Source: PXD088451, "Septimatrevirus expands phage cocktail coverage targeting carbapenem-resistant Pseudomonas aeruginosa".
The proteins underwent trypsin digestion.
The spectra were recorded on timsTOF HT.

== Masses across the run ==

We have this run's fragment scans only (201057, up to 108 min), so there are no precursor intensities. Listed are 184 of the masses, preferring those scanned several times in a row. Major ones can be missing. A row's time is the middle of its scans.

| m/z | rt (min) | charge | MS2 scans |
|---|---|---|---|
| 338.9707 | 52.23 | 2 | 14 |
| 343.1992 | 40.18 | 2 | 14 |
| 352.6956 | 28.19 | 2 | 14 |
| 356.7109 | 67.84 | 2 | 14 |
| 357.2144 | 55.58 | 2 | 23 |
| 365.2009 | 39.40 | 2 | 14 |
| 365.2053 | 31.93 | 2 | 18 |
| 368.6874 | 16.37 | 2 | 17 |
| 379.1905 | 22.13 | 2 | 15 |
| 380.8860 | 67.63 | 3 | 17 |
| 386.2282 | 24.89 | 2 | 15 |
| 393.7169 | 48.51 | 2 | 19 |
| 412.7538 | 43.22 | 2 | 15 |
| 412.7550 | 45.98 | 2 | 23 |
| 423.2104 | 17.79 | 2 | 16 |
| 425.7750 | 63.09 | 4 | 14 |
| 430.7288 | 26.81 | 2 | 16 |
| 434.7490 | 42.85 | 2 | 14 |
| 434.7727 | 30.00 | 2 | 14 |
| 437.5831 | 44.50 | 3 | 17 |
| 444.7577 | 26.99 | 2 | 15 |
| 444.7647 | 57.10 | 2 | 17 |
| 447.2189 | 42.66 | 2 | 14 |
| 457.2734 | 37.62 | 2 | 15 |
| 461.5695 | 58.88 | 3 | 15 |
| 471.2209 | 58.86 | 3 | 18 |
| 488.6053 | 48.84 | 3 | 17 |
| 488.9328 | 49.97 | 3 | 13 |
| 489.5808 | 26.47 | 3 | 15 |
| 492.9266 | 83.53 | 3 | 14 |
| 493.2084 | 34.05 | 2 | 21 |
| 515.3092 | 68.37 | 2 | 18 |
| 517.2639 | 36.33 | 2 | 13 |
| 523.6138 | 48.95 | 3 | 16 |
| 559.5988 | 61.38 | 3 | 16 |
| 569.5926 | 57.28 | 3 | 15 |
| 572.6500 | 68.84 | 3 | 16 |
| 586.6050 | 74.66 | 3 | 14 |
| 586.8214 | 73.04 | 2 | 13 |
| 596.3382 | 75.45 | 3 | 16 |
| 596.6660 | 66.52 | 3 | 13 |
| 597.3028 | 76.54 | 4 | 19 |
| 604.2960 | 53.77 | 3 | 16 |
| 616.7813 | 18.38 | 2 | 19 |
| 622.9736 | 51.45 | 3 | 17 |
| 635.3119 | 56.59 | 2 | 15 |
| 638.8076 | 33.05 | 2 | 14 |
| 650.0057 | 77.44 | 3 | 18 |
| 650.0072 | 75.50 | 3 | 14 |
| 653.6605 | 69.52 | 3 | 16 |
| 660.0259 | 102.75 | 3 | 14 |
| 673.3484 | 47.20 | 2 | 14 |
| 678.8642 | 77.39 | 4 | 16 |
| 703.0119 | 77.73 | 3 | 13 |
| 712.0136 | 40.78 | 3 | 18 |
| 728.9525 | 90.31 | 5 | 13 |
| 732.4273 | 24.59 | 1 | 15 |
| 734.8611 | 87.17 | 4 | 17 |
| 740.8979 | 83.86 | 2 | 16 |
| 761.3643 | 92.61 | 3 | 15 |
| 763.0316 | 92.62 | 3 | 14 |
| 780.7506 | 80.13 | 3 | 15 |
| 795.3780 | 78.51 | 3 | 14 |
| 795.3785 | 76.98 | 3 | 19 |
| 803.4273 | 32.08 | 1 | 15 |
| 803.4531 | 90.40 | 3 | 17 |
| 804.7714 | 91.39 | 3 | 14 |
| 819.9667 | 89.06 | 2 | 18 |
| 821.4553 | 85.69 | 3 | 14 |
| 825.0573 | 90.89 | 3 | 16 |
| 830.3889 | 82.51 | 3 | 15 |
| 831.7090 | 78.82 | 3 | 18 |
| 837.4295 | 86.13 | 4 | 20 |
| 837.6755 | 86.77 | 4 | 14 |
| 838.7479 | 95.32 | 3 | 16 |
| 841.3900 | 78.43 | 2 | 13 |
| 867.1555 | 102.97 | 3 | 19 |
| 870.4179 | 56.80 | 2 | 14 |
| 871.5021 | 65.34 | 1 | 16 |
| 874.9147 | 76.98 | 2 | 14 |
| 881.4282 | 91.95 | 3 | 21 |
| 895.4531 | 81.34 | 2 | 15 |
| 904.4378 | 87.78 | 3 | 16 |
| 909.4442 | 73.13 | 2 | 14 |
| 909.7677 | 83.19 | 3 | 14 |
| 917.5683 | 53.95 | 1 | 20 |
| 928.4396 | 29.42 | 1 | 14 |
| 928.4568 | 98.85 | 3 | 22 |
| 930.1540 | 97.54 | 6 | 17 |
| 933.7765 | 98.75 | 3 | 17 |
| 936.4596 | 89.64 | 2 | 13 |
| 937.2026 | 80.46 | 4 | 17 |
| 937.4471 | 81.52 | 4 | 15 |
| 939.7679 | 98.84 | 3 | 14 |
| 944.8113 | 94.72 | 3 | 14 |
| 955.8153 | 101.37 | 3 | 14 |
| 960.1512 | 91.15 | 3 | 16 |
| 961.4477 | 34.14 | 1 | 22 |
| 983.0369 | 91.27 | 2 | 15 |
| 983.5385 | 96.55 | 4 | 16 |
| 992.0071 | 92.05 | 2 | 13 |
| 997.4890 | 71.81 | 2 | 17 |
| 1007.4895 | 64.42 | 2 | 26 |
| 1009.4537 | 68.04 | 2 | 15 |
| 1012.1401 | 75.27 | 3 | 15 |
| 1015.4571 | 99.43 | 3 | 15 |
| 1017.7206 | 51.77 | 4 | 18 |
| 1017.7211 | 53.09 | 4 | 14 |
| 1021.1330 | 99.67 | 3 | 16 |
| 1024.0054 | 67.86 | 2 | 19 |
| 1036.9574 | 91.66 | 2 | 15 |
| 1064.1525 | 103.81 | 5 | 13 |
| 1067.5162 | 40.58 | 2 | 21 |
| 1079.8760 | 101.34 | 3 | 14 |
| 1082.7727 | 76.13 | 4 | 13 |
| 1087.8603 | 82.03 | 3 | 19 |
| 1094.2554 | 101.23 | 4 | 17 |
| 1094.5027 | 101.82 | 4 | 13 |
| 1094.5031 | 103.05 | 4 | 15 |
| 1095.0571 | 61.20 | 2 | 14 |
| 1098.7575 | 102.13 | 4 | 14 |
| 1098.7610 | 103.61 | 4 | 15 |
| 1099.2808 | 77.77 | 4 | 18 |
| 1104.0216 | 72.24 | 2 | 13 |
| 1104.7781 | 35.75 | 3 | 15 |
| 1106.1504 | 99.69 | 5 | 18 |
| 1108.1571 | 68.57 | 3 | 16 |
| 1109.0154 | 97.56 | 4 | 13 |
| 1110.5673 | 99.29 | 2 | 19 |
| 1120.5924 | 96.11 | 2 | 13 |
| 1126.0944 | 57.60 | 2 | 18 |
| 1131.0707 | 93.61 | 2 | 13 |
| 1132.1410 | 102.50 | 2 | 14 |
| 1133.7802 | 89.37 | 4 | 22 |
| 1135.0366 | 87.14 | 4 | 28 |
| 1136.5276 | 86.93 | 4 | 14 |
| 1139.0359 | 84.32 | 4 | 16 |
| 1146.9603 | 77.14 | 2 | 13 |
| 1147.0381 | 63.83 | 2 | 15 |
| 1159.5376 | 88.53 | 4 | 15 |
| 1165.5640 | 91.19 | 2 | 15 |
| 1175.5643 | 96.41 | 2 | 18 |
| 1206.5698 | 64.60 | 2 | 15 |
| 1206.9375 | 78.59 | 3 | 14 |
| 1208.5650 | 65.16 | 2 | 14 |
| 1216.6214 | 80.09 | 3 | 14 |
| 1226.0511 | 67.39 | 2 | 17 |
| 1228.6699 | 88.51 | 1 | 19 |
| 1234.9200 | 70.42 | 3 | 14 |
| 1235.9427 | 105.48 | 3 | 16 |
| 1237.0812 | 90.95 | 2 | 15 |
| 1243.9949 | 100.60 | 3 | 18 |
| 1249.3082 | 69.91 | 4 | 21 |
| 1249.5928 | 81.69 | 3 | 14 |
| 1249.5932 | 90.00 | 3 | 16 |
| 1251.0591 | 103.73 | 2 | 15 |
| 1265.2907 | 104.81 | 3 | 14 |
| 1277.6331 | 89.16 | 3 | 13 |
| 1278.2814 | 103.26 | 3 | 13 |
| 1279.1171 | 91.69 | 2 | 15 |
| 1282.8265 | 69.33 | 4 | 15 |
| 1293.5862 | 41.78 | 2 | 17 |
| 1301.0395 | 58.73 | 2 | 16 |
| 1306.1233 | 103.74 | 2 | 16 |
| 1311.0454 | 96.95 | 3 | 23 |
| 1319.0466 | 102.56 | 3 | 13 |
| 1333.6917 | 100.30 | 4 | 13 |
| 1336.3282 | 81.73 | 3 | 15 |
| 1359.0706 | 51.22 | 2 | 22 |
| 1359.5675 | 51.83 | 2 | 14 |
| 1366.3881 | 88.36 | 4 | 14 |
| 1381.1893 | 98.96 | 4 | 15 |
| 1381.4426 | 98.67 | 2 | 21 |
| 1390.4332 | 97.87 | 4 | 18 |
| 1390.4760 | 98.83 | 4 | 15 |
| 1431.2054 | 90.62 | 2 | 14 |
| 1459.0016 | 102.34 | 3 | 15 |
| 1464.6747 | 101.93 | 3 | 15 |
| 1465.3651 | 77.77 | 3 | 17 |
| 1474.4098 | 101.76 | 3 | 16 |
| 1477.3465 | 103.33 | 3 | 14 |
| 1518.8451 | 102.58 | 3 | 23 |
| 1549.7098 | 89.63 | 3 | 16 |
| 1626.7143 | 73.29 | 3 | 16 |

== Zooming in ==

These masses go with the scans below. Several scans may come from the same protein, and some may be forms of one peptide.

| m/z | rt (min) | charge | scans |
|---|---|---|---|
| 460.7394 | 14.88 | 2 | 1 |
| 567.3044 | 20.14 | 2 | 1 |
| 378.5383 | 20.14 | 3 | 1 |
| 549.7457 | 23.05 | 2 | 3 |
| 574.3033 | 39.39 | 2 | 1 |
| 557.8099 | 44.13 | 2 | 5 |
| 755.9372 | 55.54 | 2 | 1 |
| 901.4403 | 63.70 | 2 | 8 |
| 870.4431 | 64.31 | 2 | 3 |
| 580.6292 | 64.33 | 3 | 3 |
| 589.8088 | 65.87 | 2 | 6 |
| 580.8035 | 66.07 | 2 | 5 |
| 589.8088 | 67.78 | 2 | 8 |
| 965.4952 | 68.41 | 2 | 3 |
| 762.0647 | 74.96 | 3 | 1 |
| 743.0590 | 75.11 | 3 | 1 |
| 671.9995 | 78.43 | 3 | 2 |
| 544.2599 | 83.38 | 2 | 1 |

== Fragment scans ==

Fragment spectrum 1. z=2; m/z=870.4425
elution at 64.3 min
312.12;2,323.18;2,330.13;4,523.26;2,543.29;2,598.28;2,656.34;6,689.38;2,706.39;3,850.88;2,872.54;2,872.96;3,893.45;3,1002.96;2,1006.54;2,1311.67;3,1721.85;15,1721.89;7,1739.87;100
Call: EAEVPAHLLEQSFNR
Chance of being right: 90%
Next best: n/a
Interpreted peaks: 523.26 y4, 893.45 y7 +LEQ, 1006.54 y8 +L, 1311.67 y11 +PAH, 656.34 y11++, 330.13 b3 +EAE, 312.12 b3-H2O, 1739.87 parent

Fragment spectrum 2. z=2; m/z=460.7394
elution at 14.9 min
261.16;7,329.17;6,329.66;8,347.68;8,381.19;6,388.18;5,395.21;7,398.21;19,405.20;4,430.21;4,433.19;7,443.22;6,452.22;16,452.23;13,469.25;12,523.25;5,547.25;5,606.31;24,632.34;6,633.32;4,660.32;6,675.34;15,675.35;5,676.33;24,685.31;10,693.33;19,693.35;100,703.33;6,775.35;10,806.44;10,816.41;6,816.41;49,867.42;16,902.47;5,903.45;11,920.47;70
Call: NISHAHNK
Chance of being right: 99%
Next best: n/a
Interpreted peaks: 261.16 y2 +NK, 398.21 y3 +H, 469.25 y4 +A, 606.31 y5 +H, 693.35 y6 +S, 806.44 y7 +I, 452.23 b4, 523.25 b5 +A, 660.32 b6 +H, 381.19 y3-NH3, 675.34 y6-H2O, 676.33 y6-NH3, 395.21 y7-NH3++, 920.47 parent, 433.19 internal SHAH

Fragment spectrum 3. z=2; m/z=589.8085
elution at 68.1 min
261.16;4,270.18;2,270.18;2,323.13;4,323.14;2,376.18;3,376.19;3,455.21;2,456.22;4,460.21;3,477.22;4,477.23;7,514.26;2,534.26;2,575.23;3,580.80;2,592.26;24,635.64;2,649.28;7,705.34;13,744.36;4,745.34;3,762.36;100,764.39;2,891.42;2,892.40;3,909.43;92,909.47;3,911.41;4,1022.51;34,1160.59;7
Call: FLDTDIGEIR
Chance of being right: 90%
Next best: n/a
Interpreted peaks: 261.16 b2 +FL, 376.19 b3 +D, 477.23 b4 +T, 592.26 b5 +D, 705.34 b6 +I, 762.36 b7 +G

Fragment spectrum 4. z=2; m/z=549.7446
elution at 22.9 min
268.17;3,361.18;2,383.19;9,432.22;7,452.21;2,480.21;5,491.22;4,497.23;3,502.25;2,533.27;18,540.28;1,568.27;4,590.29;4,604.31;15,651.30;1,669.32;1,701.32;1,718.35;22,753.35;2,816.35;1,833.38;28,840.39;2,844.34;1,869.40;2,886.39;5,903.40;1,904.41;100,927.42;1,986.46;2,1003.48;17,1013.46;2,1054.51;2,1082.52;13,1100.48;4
Call: GNSSYVSGGDR
Chance of being right: 90%
Next best: n/a
Interpreted peaks: 491.22 y5, 590.29 y6 +V, 753.35 y7 +Y, 840.39 y8 +S, 927.42 y9 +S

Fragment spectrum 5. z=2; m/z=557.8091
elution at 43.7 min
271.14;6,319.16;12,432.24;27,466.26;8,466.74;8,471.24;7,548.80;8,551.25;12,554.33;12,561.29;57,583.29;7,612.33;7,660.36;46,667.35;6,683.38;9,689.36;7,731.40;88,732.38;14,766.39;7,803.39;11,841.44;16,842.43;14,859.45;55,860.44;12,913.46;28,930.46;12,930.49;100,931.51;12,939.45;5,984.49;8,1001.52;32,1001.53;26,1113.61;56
Call: IAAQAVELN(+0.98)GK
Chance of being right: 95%
Next best: n/a
Interpreted peaks: 319.16 y3 +N(+0.98)GK, 432.24 y4 +L, 561.29 y5 +E, 660.36 y6 +V, 731.40 y7 +A, 859.45 y8 +Q, 930.49 y9 +A, 1001.53 y10 +A, 554.33 b6, 683.38 b7 +E, 841.44 y8-H2O, 842.43 y8-NH3, 913.46 y9-NH3, 984.49 y10-NH3, 548.80 parent-H2O++, 271.14 internal AAQ

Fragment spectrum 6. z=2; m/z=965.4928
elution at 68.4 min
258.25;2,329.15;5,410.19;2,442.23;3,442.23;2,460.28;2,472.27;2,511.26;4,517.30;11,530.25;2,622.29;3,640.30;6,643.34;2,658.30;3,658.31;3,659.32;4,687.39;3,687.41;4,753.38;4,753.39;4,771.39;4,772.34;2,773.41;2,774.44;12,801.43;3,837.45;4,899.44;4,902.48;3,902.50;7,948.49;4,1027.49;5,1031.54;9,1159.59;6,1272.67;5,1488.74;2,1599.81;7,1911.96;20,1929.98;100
Call: EQALSELQEQSGLGEALK
Chance of being right: 99%
Next best: n/a
Interpreted peaks: 460.28 y4, 517.30 y5 +G, 687.41 y7 +GL, 774.44 y8 +S, 902.50 y9 +Q, 1031.54 y10 +E, 1159.59 y11 +Q, 1272.67 y12 +L, 1488.74 y14 +SE, 801.43 y15++ +L, 329.15 b3 +EQA, 442.23 b4 +L, 658.30 b6 +SE, 771.39 b7 +L, 899.44 b8 +Q, 511.26 b5-H2O, 640.30 b6-H2O, 753.38 b7-H2O, 1929.98 parent

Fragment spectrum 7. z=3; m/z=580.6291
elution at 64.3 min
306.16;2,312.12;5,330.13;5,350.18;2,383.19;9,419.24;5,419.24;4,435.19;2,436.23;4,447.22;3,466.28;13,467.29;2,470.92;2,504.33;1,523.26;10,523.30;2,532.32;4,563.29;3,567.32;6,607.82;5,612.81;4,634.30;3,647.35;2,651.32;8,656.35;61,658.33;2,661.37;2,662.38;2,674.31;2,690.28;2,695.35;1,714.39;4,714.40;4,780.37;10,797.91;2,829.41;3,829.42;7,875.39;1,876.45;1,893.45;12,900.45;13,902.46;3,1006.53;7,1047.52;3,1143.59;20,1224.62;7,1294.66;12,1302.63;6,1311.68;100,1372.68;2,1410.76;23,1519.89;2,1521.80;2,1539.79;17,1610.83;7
Same neutral mass as scan 1, in a different charge state and at about the same time. Recurring here: that scan's b3, y4, y7, y8, y11 and y11++.
Call: EAEVPAHLLEQSFNR
Chance of being right: 99%
Next best: n/a
Interpreted peaks: 436.23 y3 +FNR, 523.26 y4 +S, 651.32 y5 +Q, 780.37 y6 +E, 893.45 y7 +L, 447.22 y7++, 1006.53 y8 +L, 1143.59 y9 +H, 607.82 y10++ +A, 1311.68 y11 +P, 656.35 y11++, 1410.76 y12 +V, 470.92 y12+++, 1539.79 y13 +E, 1610.83 y14 +A, 330.13 b3 +EAE, 634.30 y5-NH3, 563.29 y9-H2O++, 1294.66 y11-NH3, 647.35 y11-H2O++, 1521.80 y13-H2O, 312.12 b3-H2O, 829.42 b8-H2O, 419.24 internal PAHL, 532.32 internal PAHLL, 661.37 internal PAHLLE

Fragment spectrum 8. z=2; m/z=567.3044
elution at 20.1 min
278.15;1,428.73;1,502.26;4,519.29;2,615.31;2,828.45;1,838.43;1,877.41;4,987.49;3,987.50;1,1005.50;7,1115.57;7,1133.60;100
Call: KKNEDQLMK
Chance of being right: 99%
Next best: n/a
Interpreted peaks: 278.15 y2 +MK, 519.29 y4 +QL, 877.41 y7 +NED, 1005.50 y8 +K, 615.31 b5, 428.73 b7++ +QL, 987.49 b8 +M, 838.43 b7-H2O, 1133.60 parent

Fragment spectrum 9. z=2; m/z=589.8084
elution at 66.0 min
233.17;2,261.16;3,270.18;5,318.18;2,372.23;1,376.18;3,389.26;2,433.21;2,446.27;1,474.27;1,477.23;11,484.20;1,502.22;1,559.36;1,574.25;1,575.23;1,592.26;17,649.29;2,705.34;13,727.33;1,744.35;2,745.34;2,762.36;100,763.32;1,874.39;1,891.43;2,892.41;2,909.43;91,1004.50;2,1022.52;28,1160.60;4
Same precursor as scan 3, but 2 min earlier. Shared peaks include scan 3's b2, b3, b4, b5, b6 and b7.
Call: FLDTDIGEIR
Chance of being right: 99%
Next best: n/a
Interpreted peaks: 474.27 y4, 261.16 b2 +FL, 376.18 b3 +D, 477.23 b4 +T, 592.26 b5 +D, 705.34 b6 +I, 762.36 b7 +G, 1004.50 b9 +EI, 574.25 b5-H2O, 744.35 b7-H2O, 233.17 a2

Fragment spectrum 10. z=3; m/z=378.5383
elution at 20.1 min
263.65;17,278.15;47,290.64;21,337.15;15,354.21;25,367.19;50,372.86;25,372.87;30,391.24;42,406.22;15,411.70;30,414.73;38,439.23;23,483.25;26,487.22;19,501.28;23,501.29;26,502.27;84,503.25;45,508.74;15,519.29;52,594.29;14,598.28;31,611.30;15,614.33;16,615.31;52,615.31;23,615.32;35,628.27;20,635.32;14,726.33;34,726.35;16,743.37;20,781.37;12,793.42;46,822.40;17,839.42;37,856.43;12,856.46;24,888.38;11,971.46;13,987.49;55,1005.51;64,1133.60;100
The same neutral mass as scan 8, in a different charge state and at about the same time. Shared peaks include that scan's b5, b8, y2, y4 and y8.
Call: KKNEDQLMK
Chance of being right: 95%
Next best: n/a
Interpreted peaks: 278.15 y2 +MK, 391.24 y3 +L, 519.29 y4 +Q, 1005.51 y8, 503.25 y8++, 615.31 b5, 743.37 b6 +Q, 856.46 b7 +L, 987.49 b8 +M, 502.27 y4-NH3, 354.21 b3-NH3, 483.25 b4-NH3, 598.28 b5-NH3, 726.33 b6-NH3, 839.42 b7-NH3, 372.87 parent-NH3+++, 1133.60 parent, 487.22 internal KNED

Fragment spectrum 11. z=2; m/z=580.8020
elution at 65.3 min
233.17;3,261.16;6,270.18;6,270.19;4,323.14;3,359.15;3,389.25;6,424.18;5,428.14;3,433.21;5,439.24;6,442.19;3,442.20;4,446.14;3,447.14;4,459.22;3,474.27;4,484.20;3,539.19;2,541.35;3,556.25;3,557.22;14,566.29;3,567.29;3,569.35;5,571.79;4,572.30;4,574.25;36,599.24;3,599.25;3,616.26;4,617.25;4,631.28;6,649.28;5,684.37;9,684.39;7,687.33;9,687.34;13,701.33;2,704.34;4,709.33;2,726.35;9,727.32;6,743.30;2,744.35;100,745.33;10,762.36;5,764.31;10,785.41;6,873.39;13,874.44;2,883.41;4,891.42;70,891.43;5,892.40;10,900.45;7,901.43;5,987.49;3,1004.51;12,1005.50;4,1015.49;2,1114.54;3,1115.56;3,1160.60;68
Call: unknown

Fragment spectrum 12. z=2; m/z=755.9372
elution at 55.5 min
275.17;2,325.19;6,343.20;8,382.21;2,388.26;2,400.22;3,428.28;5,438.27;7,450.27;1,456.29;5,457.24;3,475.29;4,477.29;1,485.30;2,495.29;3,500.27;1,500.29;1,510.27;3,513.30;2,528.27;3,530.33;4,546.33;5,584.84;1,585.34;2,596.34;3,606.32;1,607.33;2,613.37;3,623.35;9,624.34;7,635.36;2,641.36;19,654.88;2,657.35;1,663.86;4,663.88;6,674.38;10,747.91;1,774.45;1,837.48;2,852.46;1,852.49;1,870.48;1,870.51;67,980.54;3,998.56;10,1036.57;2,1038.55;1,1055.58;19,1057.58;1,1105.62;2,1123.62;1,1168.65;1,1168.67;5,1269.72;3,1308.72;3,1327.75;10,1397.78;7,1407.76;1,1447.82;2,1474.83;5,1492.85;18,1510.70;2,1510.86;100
Call: IAGTLGQPVQASLAGK
Chance of being right: 99%
Next best: n/a
Interpreted peaks: 275.17 y3 +AGK, 388.26 y4 +L, 475.29 y5 +S, 546.33 y6 +A, 674.38 y7 +Q, 870.51 y9 +PV, 998.56 y10 +Q, 1055.58 y11 +G, 1168.67 y12 +L, 584.84 y12++, 1269.72 y13 +T, 635.36 y13++, 663.88 y14++ +G, 1397.78 y15 +A, 343.20 b4, 456.29 b5 +L, 513.30 b6 +G, 641.36 b7 +Q, 837.48 b9 +PV, 1036.57 b11 +QA, 1123.62 b12 +S, 657.35 y7-NH3, 852.49 y9-H2O, 980.54 y10-H2O, 1038.55 y11-NH3, 1308.72 y14-H2O, 654.88 y14-H2O++, 325.19 b4-H2O, 438.27 b5-H2O, 495.29 b6-H2O, 623.35 b7-H2O, 624.34 b7-NH3, 1105.62 b12-H2O, 613.37 a7, 1510.86 parent, 382.21 internal GQPV, 400.22 internal TLGQ, 596.34 internal PVQASL

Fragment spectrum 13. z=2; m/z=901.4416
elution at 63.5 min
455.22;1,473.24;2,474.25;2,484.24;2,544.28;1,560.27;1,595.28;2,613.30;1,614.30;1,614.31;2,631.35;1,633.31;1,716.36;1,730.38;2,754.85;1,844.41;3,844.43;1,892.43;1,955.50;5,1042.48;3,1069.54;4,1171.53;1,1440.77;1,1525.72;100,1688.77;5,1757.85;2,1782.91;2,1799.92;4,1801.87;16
Call: LYPGSLEYQEFQAEK
Chance of being right: 90%
Next best: n/a
Interpreted peaks: 1042.48 y8, 1171.53 y9 +E, 1525.72 y13, 1688.77 y14 +Y, 631.35 b6, 754.85 y13-NH3++, 892.43 parent-H2O++, 1801.87 parent, 484.24 internal PGSLE

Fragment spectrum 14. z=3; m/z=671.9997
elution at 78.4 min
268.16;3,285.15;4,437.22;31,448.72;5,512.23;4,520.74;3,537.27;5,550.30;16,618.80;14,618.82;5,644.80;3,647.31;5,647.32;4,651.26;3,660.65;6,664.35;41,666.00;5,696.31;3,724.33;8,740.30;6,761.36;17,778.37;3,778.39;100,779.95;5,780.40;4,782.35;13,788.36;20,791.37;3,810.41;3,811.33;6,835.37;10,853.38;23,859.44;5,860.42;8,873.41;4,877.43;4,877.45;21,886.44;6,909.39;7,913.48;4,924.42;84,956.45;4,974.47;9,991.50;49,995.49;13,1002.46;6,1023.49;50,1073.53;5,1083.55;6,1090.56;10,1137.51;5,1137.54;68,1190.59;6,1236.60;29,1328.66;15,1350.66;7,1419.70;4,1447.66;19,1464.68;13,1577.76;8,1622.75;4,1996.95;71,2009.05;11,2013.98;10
Call: IDEHWTAAVNVNNLFDR
Chance of being right: 99%
Next best: n/a
Interpreted peaks: 437.22 y3 +FDR, 550.30 y4 +L, 664.35 y5 +N, 778.39 y6 +N, 877.45 y7 +V, 991.50 y8 +N, 1090.56 y9 +V, 782.35 b6, 853.38 b7 +A, 924.42 b8 +A, 1023.49 b9 +V, 1137.54 b10 +N, 1236.60 b11 +V, 618.80 b11++, 1350.66 b12 +N, 1464.68 b13 +N, 1577.76 b14 +L, 647.31 y5-NH3, 761.36 y6-NH3, 859.44 y7-H2O, 860.42 y7-NH3, 974.47 y8-NH3, 1073.53 y9-NH3, 537.27 y9-NH3++, 835.37 b7-H2O, 1447.66 b13-NH3, 724.33 b13-NH3++, 780.40 b14-H2O++, 995.49 a9, 666.00 parent-H2O+++, 2013.98 parent, 285.15 internal AVN

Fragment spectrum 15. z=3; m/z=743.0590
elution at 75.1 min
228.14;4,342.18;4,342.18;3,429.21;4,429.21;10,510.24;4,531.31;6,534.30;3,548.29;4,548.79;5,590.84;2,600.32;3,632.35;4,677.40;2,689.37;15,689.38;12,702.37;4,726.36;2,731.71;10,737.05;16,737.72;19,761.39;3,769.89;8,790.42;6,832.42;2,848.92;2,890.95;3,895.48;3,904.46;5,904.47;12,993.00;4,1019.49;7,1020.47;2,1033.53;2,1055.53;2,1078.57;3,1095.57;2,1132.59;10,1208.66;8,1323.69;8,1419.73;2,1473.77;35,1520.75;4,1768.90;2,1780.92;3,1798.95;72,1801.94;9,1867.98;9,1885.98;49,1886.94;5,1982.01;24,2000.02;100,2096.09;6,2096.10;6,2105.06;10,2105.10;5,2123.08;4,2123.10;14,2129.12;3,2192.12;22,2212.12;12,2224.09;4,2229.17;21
Call: NLNSPNLDKVIDNTGTWGIR
Chance of being right: 99%
Next best: n/a
Interpreted peaks: 531.31 y4, 632.35 y5 +T, 689.37 y6 +G, 790.42 y7 +T, 904.46 y8 +N, 1019.49 y9 +D, 510.24 y9++, 1132.59 y10 +I, 1798.95 y16, 1885.98 y17 +S, 2000.02 y18 +N, 228.14 b2 +NL, 342.18 b3 +N, 429.21 b4 +S, 1095.57 b10, 548.29 b10++, 1208.66 b11 +I, 1323.69 b12 +D, 769.89 b14++ +NT, 848.92 b16++ +GT, 1780.92 y16-H2O, 1867.98 y17-H2O, 1982.01 y18-H2O, 2096.09 y19-NH3, 1078.57 b10-NH3, 1419.73 b13-H2O, 1520.75 b14-H2O, 761.39 b14-NH3++, 737.05 parent-H2O+++

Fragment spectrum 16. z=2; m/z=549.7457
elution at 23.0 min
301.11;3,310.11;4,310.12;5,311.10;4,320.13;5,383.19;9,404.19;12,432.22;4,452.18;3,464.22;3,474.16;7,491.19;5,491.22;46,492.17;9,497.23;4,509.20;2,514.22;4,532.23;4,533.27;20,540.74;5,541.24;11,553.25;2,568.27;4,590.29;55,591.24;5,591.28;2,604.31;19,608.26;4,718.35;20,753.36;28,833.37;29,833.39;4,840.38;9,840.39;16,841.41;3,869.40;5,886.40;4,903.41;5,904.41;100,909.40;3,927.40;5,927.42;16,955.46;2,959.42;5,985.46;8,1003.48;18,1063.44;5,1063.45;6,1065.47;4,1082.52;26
The same precursor as scan 4 and at about the same time. Recurring here: that scan's y5, y6, y7, y8 and y9.
Call: GNSSYVSGGDR
Chance of being right: 99%
Next best: n/a
Interpreted peaks: 404.19 y4, 491.22 y5 +S, 590.29 y6 +V, 753.36 y7 +Y, 840.39 y8 +S, 927.42 y9 +S, 464.22 y9++, 509.20 b5, 608.26 b6 +V, 909.40 y9-H2O, 491.19 b5-H2O, 492.17 b5-NH3, 591.24 b6-NH3, 540.74 parent-H2O++, 452.18 internal NSSY

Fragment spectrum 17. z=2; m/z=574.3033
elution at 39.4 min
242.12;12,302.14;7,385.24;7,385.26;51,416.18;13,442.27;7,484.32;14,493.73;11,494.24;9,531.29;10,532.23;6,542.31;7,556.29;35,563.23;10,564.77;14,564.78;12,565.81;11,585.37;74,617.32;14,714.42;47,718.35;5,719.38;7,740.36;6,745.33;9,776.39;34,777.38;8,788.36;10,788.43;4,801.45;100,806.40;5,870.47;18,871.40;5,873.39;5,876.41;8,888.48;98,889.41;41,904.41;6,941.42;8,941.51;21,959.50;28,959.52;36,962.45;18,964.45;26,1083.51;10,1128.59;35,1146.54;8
Call: STASSETVLPR
Chance of being right: 99%
Next best: n/a
Interpreted peaks: 385.26 y3 +LPR, 484.32 y4 +V, 585.37 y5 +T, 714.42 y6 +E, 801.45 y7 +S, 888.48 y8 +S, 959.52 y9 +A, 563.23 b6, 870.47 y8-H2O, 941.51 y9-H2O, 242.12 b3-H2O, 416.18 b5-H2O, 745.33 b8-H2O

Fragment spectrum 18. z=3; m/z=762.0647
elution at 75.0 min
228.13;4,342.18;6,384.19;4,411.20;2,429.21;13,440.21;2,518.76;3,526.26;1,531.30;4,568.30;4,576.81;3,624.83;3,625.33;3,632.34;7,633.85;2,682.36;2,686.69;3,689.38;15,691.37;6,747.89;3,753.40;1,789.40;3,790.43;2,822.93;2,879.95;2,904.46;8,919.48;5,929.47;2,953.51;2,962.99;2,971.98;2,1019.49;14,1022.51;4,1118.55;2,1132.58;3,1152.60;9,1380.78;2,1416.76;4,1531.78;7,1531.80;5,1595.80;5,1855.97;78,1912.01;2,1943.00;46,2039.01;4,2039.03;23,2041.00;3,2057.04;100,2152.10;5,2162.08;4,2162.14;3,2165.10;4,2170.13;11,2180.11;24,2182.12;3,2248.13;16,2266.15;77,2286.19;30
Relative to scan 15, the neutral mass is about 57.02 Da heavier. Recurring here: scan 15's b4, y4, y5, y6, y7, y8, y9 and y10. Shifted by that mass, divided by the ion's charge: that scan's b10 to 1152.60, b10++ to 576.81, y16 to 1855.97, y17 to 1943.00, y18 to 2057.04.
Call: NLNSPNLDK(+57.02)VIDNTGTWGIR
Chance of being right: 70%
Next best: n/a
Interpreted peaks: 531.30 y4, 632.34 y5 +T, 689.38 y6 +G, 790.43 y7 +T, 904.46 y8 +N, 1019.49 y9 +D, 1132.58 y10 +I, 1416.76 y12 +K(+57.02)V, 1531.78 y13 +D, 822.93 y14++ +L, 879.95 y15++ +N, 1855.97 y16 +P, 1943.00 y17 +S, 2057.04 y18 +N, 2170.13 y19 +L, 228.13 b2 +NL, 342.18 b3 +N, 429.21 b4 +S, 526.26 b5 +P, 753.40 b7 +NL, 1152.60 b10 +DK(+57.02)V, 576.81 b10++, 747.89 b13++ +IDN, 1595.80 b14 +T, 919.48 y16-H2O++, 962.99 y17-H2O++, 2039.03 y18-H2O, 2152.10 y19-H2O, 411.20 b4-H2O, 518.76 b9-NH3++, 568.30 b10-NH3++, 624.83 b11-NH3++, 682.36 b12-NH3++, 789.40 b14-H2O++, 625.33 internal PNLDK(+57.02)

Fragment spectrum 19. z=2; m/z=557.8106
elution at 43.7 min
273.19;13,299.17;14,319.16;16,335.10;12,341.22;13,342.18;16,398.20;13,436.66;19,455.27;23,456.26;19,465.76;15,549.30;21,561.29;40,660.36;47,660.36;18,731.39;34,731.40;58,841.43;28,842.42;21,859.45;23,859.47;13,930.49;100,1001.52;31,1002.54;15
Same precursor as scan 5 and at about the same time. Recurring here: scan 5's y3, y5, y6, y7, y8, y9 and y10.
Call: IAAQAVELN(+0.98)GK
Chance of being right: 95%
Next best: n/a
Interpreted peaks: 319.16 y3 +N(+0.98)GK, 561.29 y5 +EL, 660.36 y6 +V, 731.39 y7 +A, 859.45 y8 +Q, 930.49 y9 +A, 465.76 y9++, 1001.52 y10 +A, 455.27 b5, 841.43 y8-H2O, 842.42 y8-NH3, 549.30 parent-NH3++, 299.17 internal QAV, 342.18 internal AAQA

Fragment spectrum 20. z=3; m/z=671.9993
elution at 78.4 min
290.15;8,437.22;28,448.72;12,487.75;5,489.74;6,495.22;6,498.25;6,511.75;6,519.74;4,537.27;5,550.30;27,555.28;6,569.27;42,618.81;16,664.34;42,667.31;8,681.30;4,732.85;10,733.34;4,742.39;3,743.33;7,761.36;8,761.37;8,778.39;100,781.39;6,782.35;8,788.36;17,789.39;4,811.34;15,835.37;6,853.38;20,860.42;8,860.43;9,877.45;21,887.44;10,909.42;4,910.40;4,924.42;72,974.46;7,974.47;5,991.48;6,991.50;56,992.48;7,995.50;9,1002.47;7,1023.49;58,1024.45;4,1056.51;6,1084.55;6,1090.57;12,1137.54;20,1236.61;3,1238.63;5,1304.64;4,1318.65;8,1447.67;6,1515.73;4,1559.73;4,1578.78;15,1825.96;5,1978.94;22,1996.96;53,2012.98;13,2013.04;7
The same precursor as scan 14 and at about the same time. Recurring here: scan 14's b11++, y3, y4, y5, y6, y7, y8 and y9.
Call: IDEHWTAAVNVNNLFDR
Chance of being right: 99%
Next best: n/a
Interpreted peaks: 290.15 y2 +DR, 437.22 y3 +F, 550.30 y4 +L, 664.34 y5 +N, 778.39 y6 +N, 877.45 y7 +V, 991.50 y8 +N, 1090.57 y9 +V, 495.22 b4, 681.30 b5 +W, 782.35 b6 +T, 853.38 b7 +A, 924.42 b8 +A, 1023.49 b9 +V, 1137.54 b10 +N, 569.27 b10++, 1236.61 b11 +V, 618.81 b11++, 732.85 b13++ +NN, 789.39 b14++ +L, 761.36 y6-NH3, 860.42 y7-NH3, 974.47 y8-NH3, 537.27 y9-NH3++, 835.37 b7-H2O, 667.31 b12-NH3++, 1447.67 b13-NH3, 995.50 a9

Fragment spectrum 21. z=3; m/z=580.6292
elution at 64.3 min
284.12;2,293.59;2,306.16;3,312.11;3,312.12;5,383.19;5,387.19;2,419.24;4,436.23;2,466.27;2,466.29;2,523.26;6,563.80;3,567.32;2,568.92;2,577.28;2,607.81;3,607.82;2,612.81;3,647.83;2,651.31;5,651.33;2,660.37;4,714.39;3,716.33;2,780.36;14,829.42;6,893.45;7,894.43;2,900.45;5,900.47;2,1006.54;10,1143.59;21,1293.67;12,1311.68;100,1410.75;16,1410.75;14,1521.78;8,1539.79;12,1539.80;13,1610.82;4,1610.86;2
Same precursor as scan 7 and at about the same time. Shared peaks include that scan's y7, y8, y9, y10++, y11, y12, y13 and y14.
Call: EAEVPAHLLEQSFNR
Chance of being right: 99%
Next best: n/a
Interpreted peaks: 436.23 y3 +FNR, 523.26 y4 +S, 651.33 y5 +Q, 780.36 y6 +E, 893.45 y7 +L, 1006.54 y8 +L, 1143.59 y9 +H, 607.82 y10++ +A, 1311.68 y11 +P, 1410.75 y12 +V, 1539.79 y13 +E, 1610.82 y14 +A, 1293.67 y11-H2O, 647.83 y11-NH3++, 1521.78 y13-H2O, 312.12 b3-H2O, 716.33 b7-H2O, 829.42 b8-H2O, 306.16 internal PAH

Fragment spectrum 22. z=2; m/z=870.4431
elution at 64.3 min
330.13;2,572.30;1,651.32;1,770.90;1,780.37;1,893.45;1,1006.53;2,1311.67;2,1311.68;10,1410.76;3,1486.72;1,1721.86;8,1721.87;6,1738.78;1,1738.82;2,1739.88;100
The same precursor as scan 1 and at about the same time. Shared peaks include that scan's b3, y7, y8 and y11.
Call: EAEVPAHLLEQSFNR
Chance of being right: 99%
Next best: n/a
Interpreted peaks: 651.32 y5, 780.37 y6 +E, 893.45 y7 +L, 1006.53 y8 +L, 572.30 y9++ +H, 1311.68 y11 +PA, 1410.76 y12 +V, 330.13 b3 +EAE, 1739.88 parent

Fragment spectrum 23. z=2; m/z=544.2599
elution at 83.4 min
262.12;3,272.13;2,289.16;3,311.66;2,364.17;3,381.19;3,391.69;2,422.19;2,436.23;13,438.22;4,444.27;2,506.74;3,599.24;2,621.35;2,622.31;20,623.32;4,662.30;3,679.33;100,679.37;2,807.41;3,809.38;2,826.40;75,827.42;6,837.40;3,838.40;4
Call: GGFFGWFNR
Chance of being right: 99%
Next best: n/a
Interpreted peaks: 289.16 y2 +NR, 436.23 y3 +F, 622.31 y4 +W, 311.66 y4++, 679.33 y5 +G, 826.40 y6 +F, 262.12 b3 +GGF, 272.13 y2-NH3, 662.30 y5-NH3, 809.38 y6-NH3

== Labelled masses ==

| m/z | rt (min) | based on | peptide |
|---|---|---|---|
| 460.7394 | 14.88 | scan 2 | NISHAHNK |
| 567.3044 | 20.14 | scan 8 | KKNEDQLMK |
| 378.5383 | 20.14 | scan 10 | KKNEDQLMK |
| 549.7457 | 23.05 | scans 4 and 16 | GNSSYVSGGDR |
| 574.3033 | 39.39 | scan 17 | STASSETVLPR |
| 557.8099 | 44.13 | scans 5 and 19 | IAAQAVELN(+0.98)GK |
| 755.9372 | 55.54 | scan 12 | IAGTLGQPVQASLAGK |
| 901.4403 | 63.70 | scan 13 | LYPGSLEYQEFQAEK |
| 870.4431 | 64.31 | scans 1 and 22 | EAEVPAHLLEQSFNR |
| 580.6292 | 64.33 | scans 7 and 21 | EAEVPAHLLEQSFNR |
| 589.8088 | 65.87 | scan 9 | FLDTDIGEIR |
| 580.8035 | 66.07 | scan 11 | no label |
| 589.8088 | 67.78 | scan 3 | FLDTDIGEIR |
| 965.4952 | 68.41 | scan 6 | EQALSELQEQSGLGEALK |
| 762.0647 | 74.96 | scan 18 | NLNSPNLDK(+57.02)VIDNTGTWGIR (uncertain) |
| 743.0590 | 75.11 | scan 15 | NLNSPNLDKVIDNTGTWGIR |
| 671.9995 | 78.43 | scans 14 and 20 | IDEHWTAAVNVNNLFDR |
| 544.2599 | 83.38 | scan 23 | GGFFGWFNR |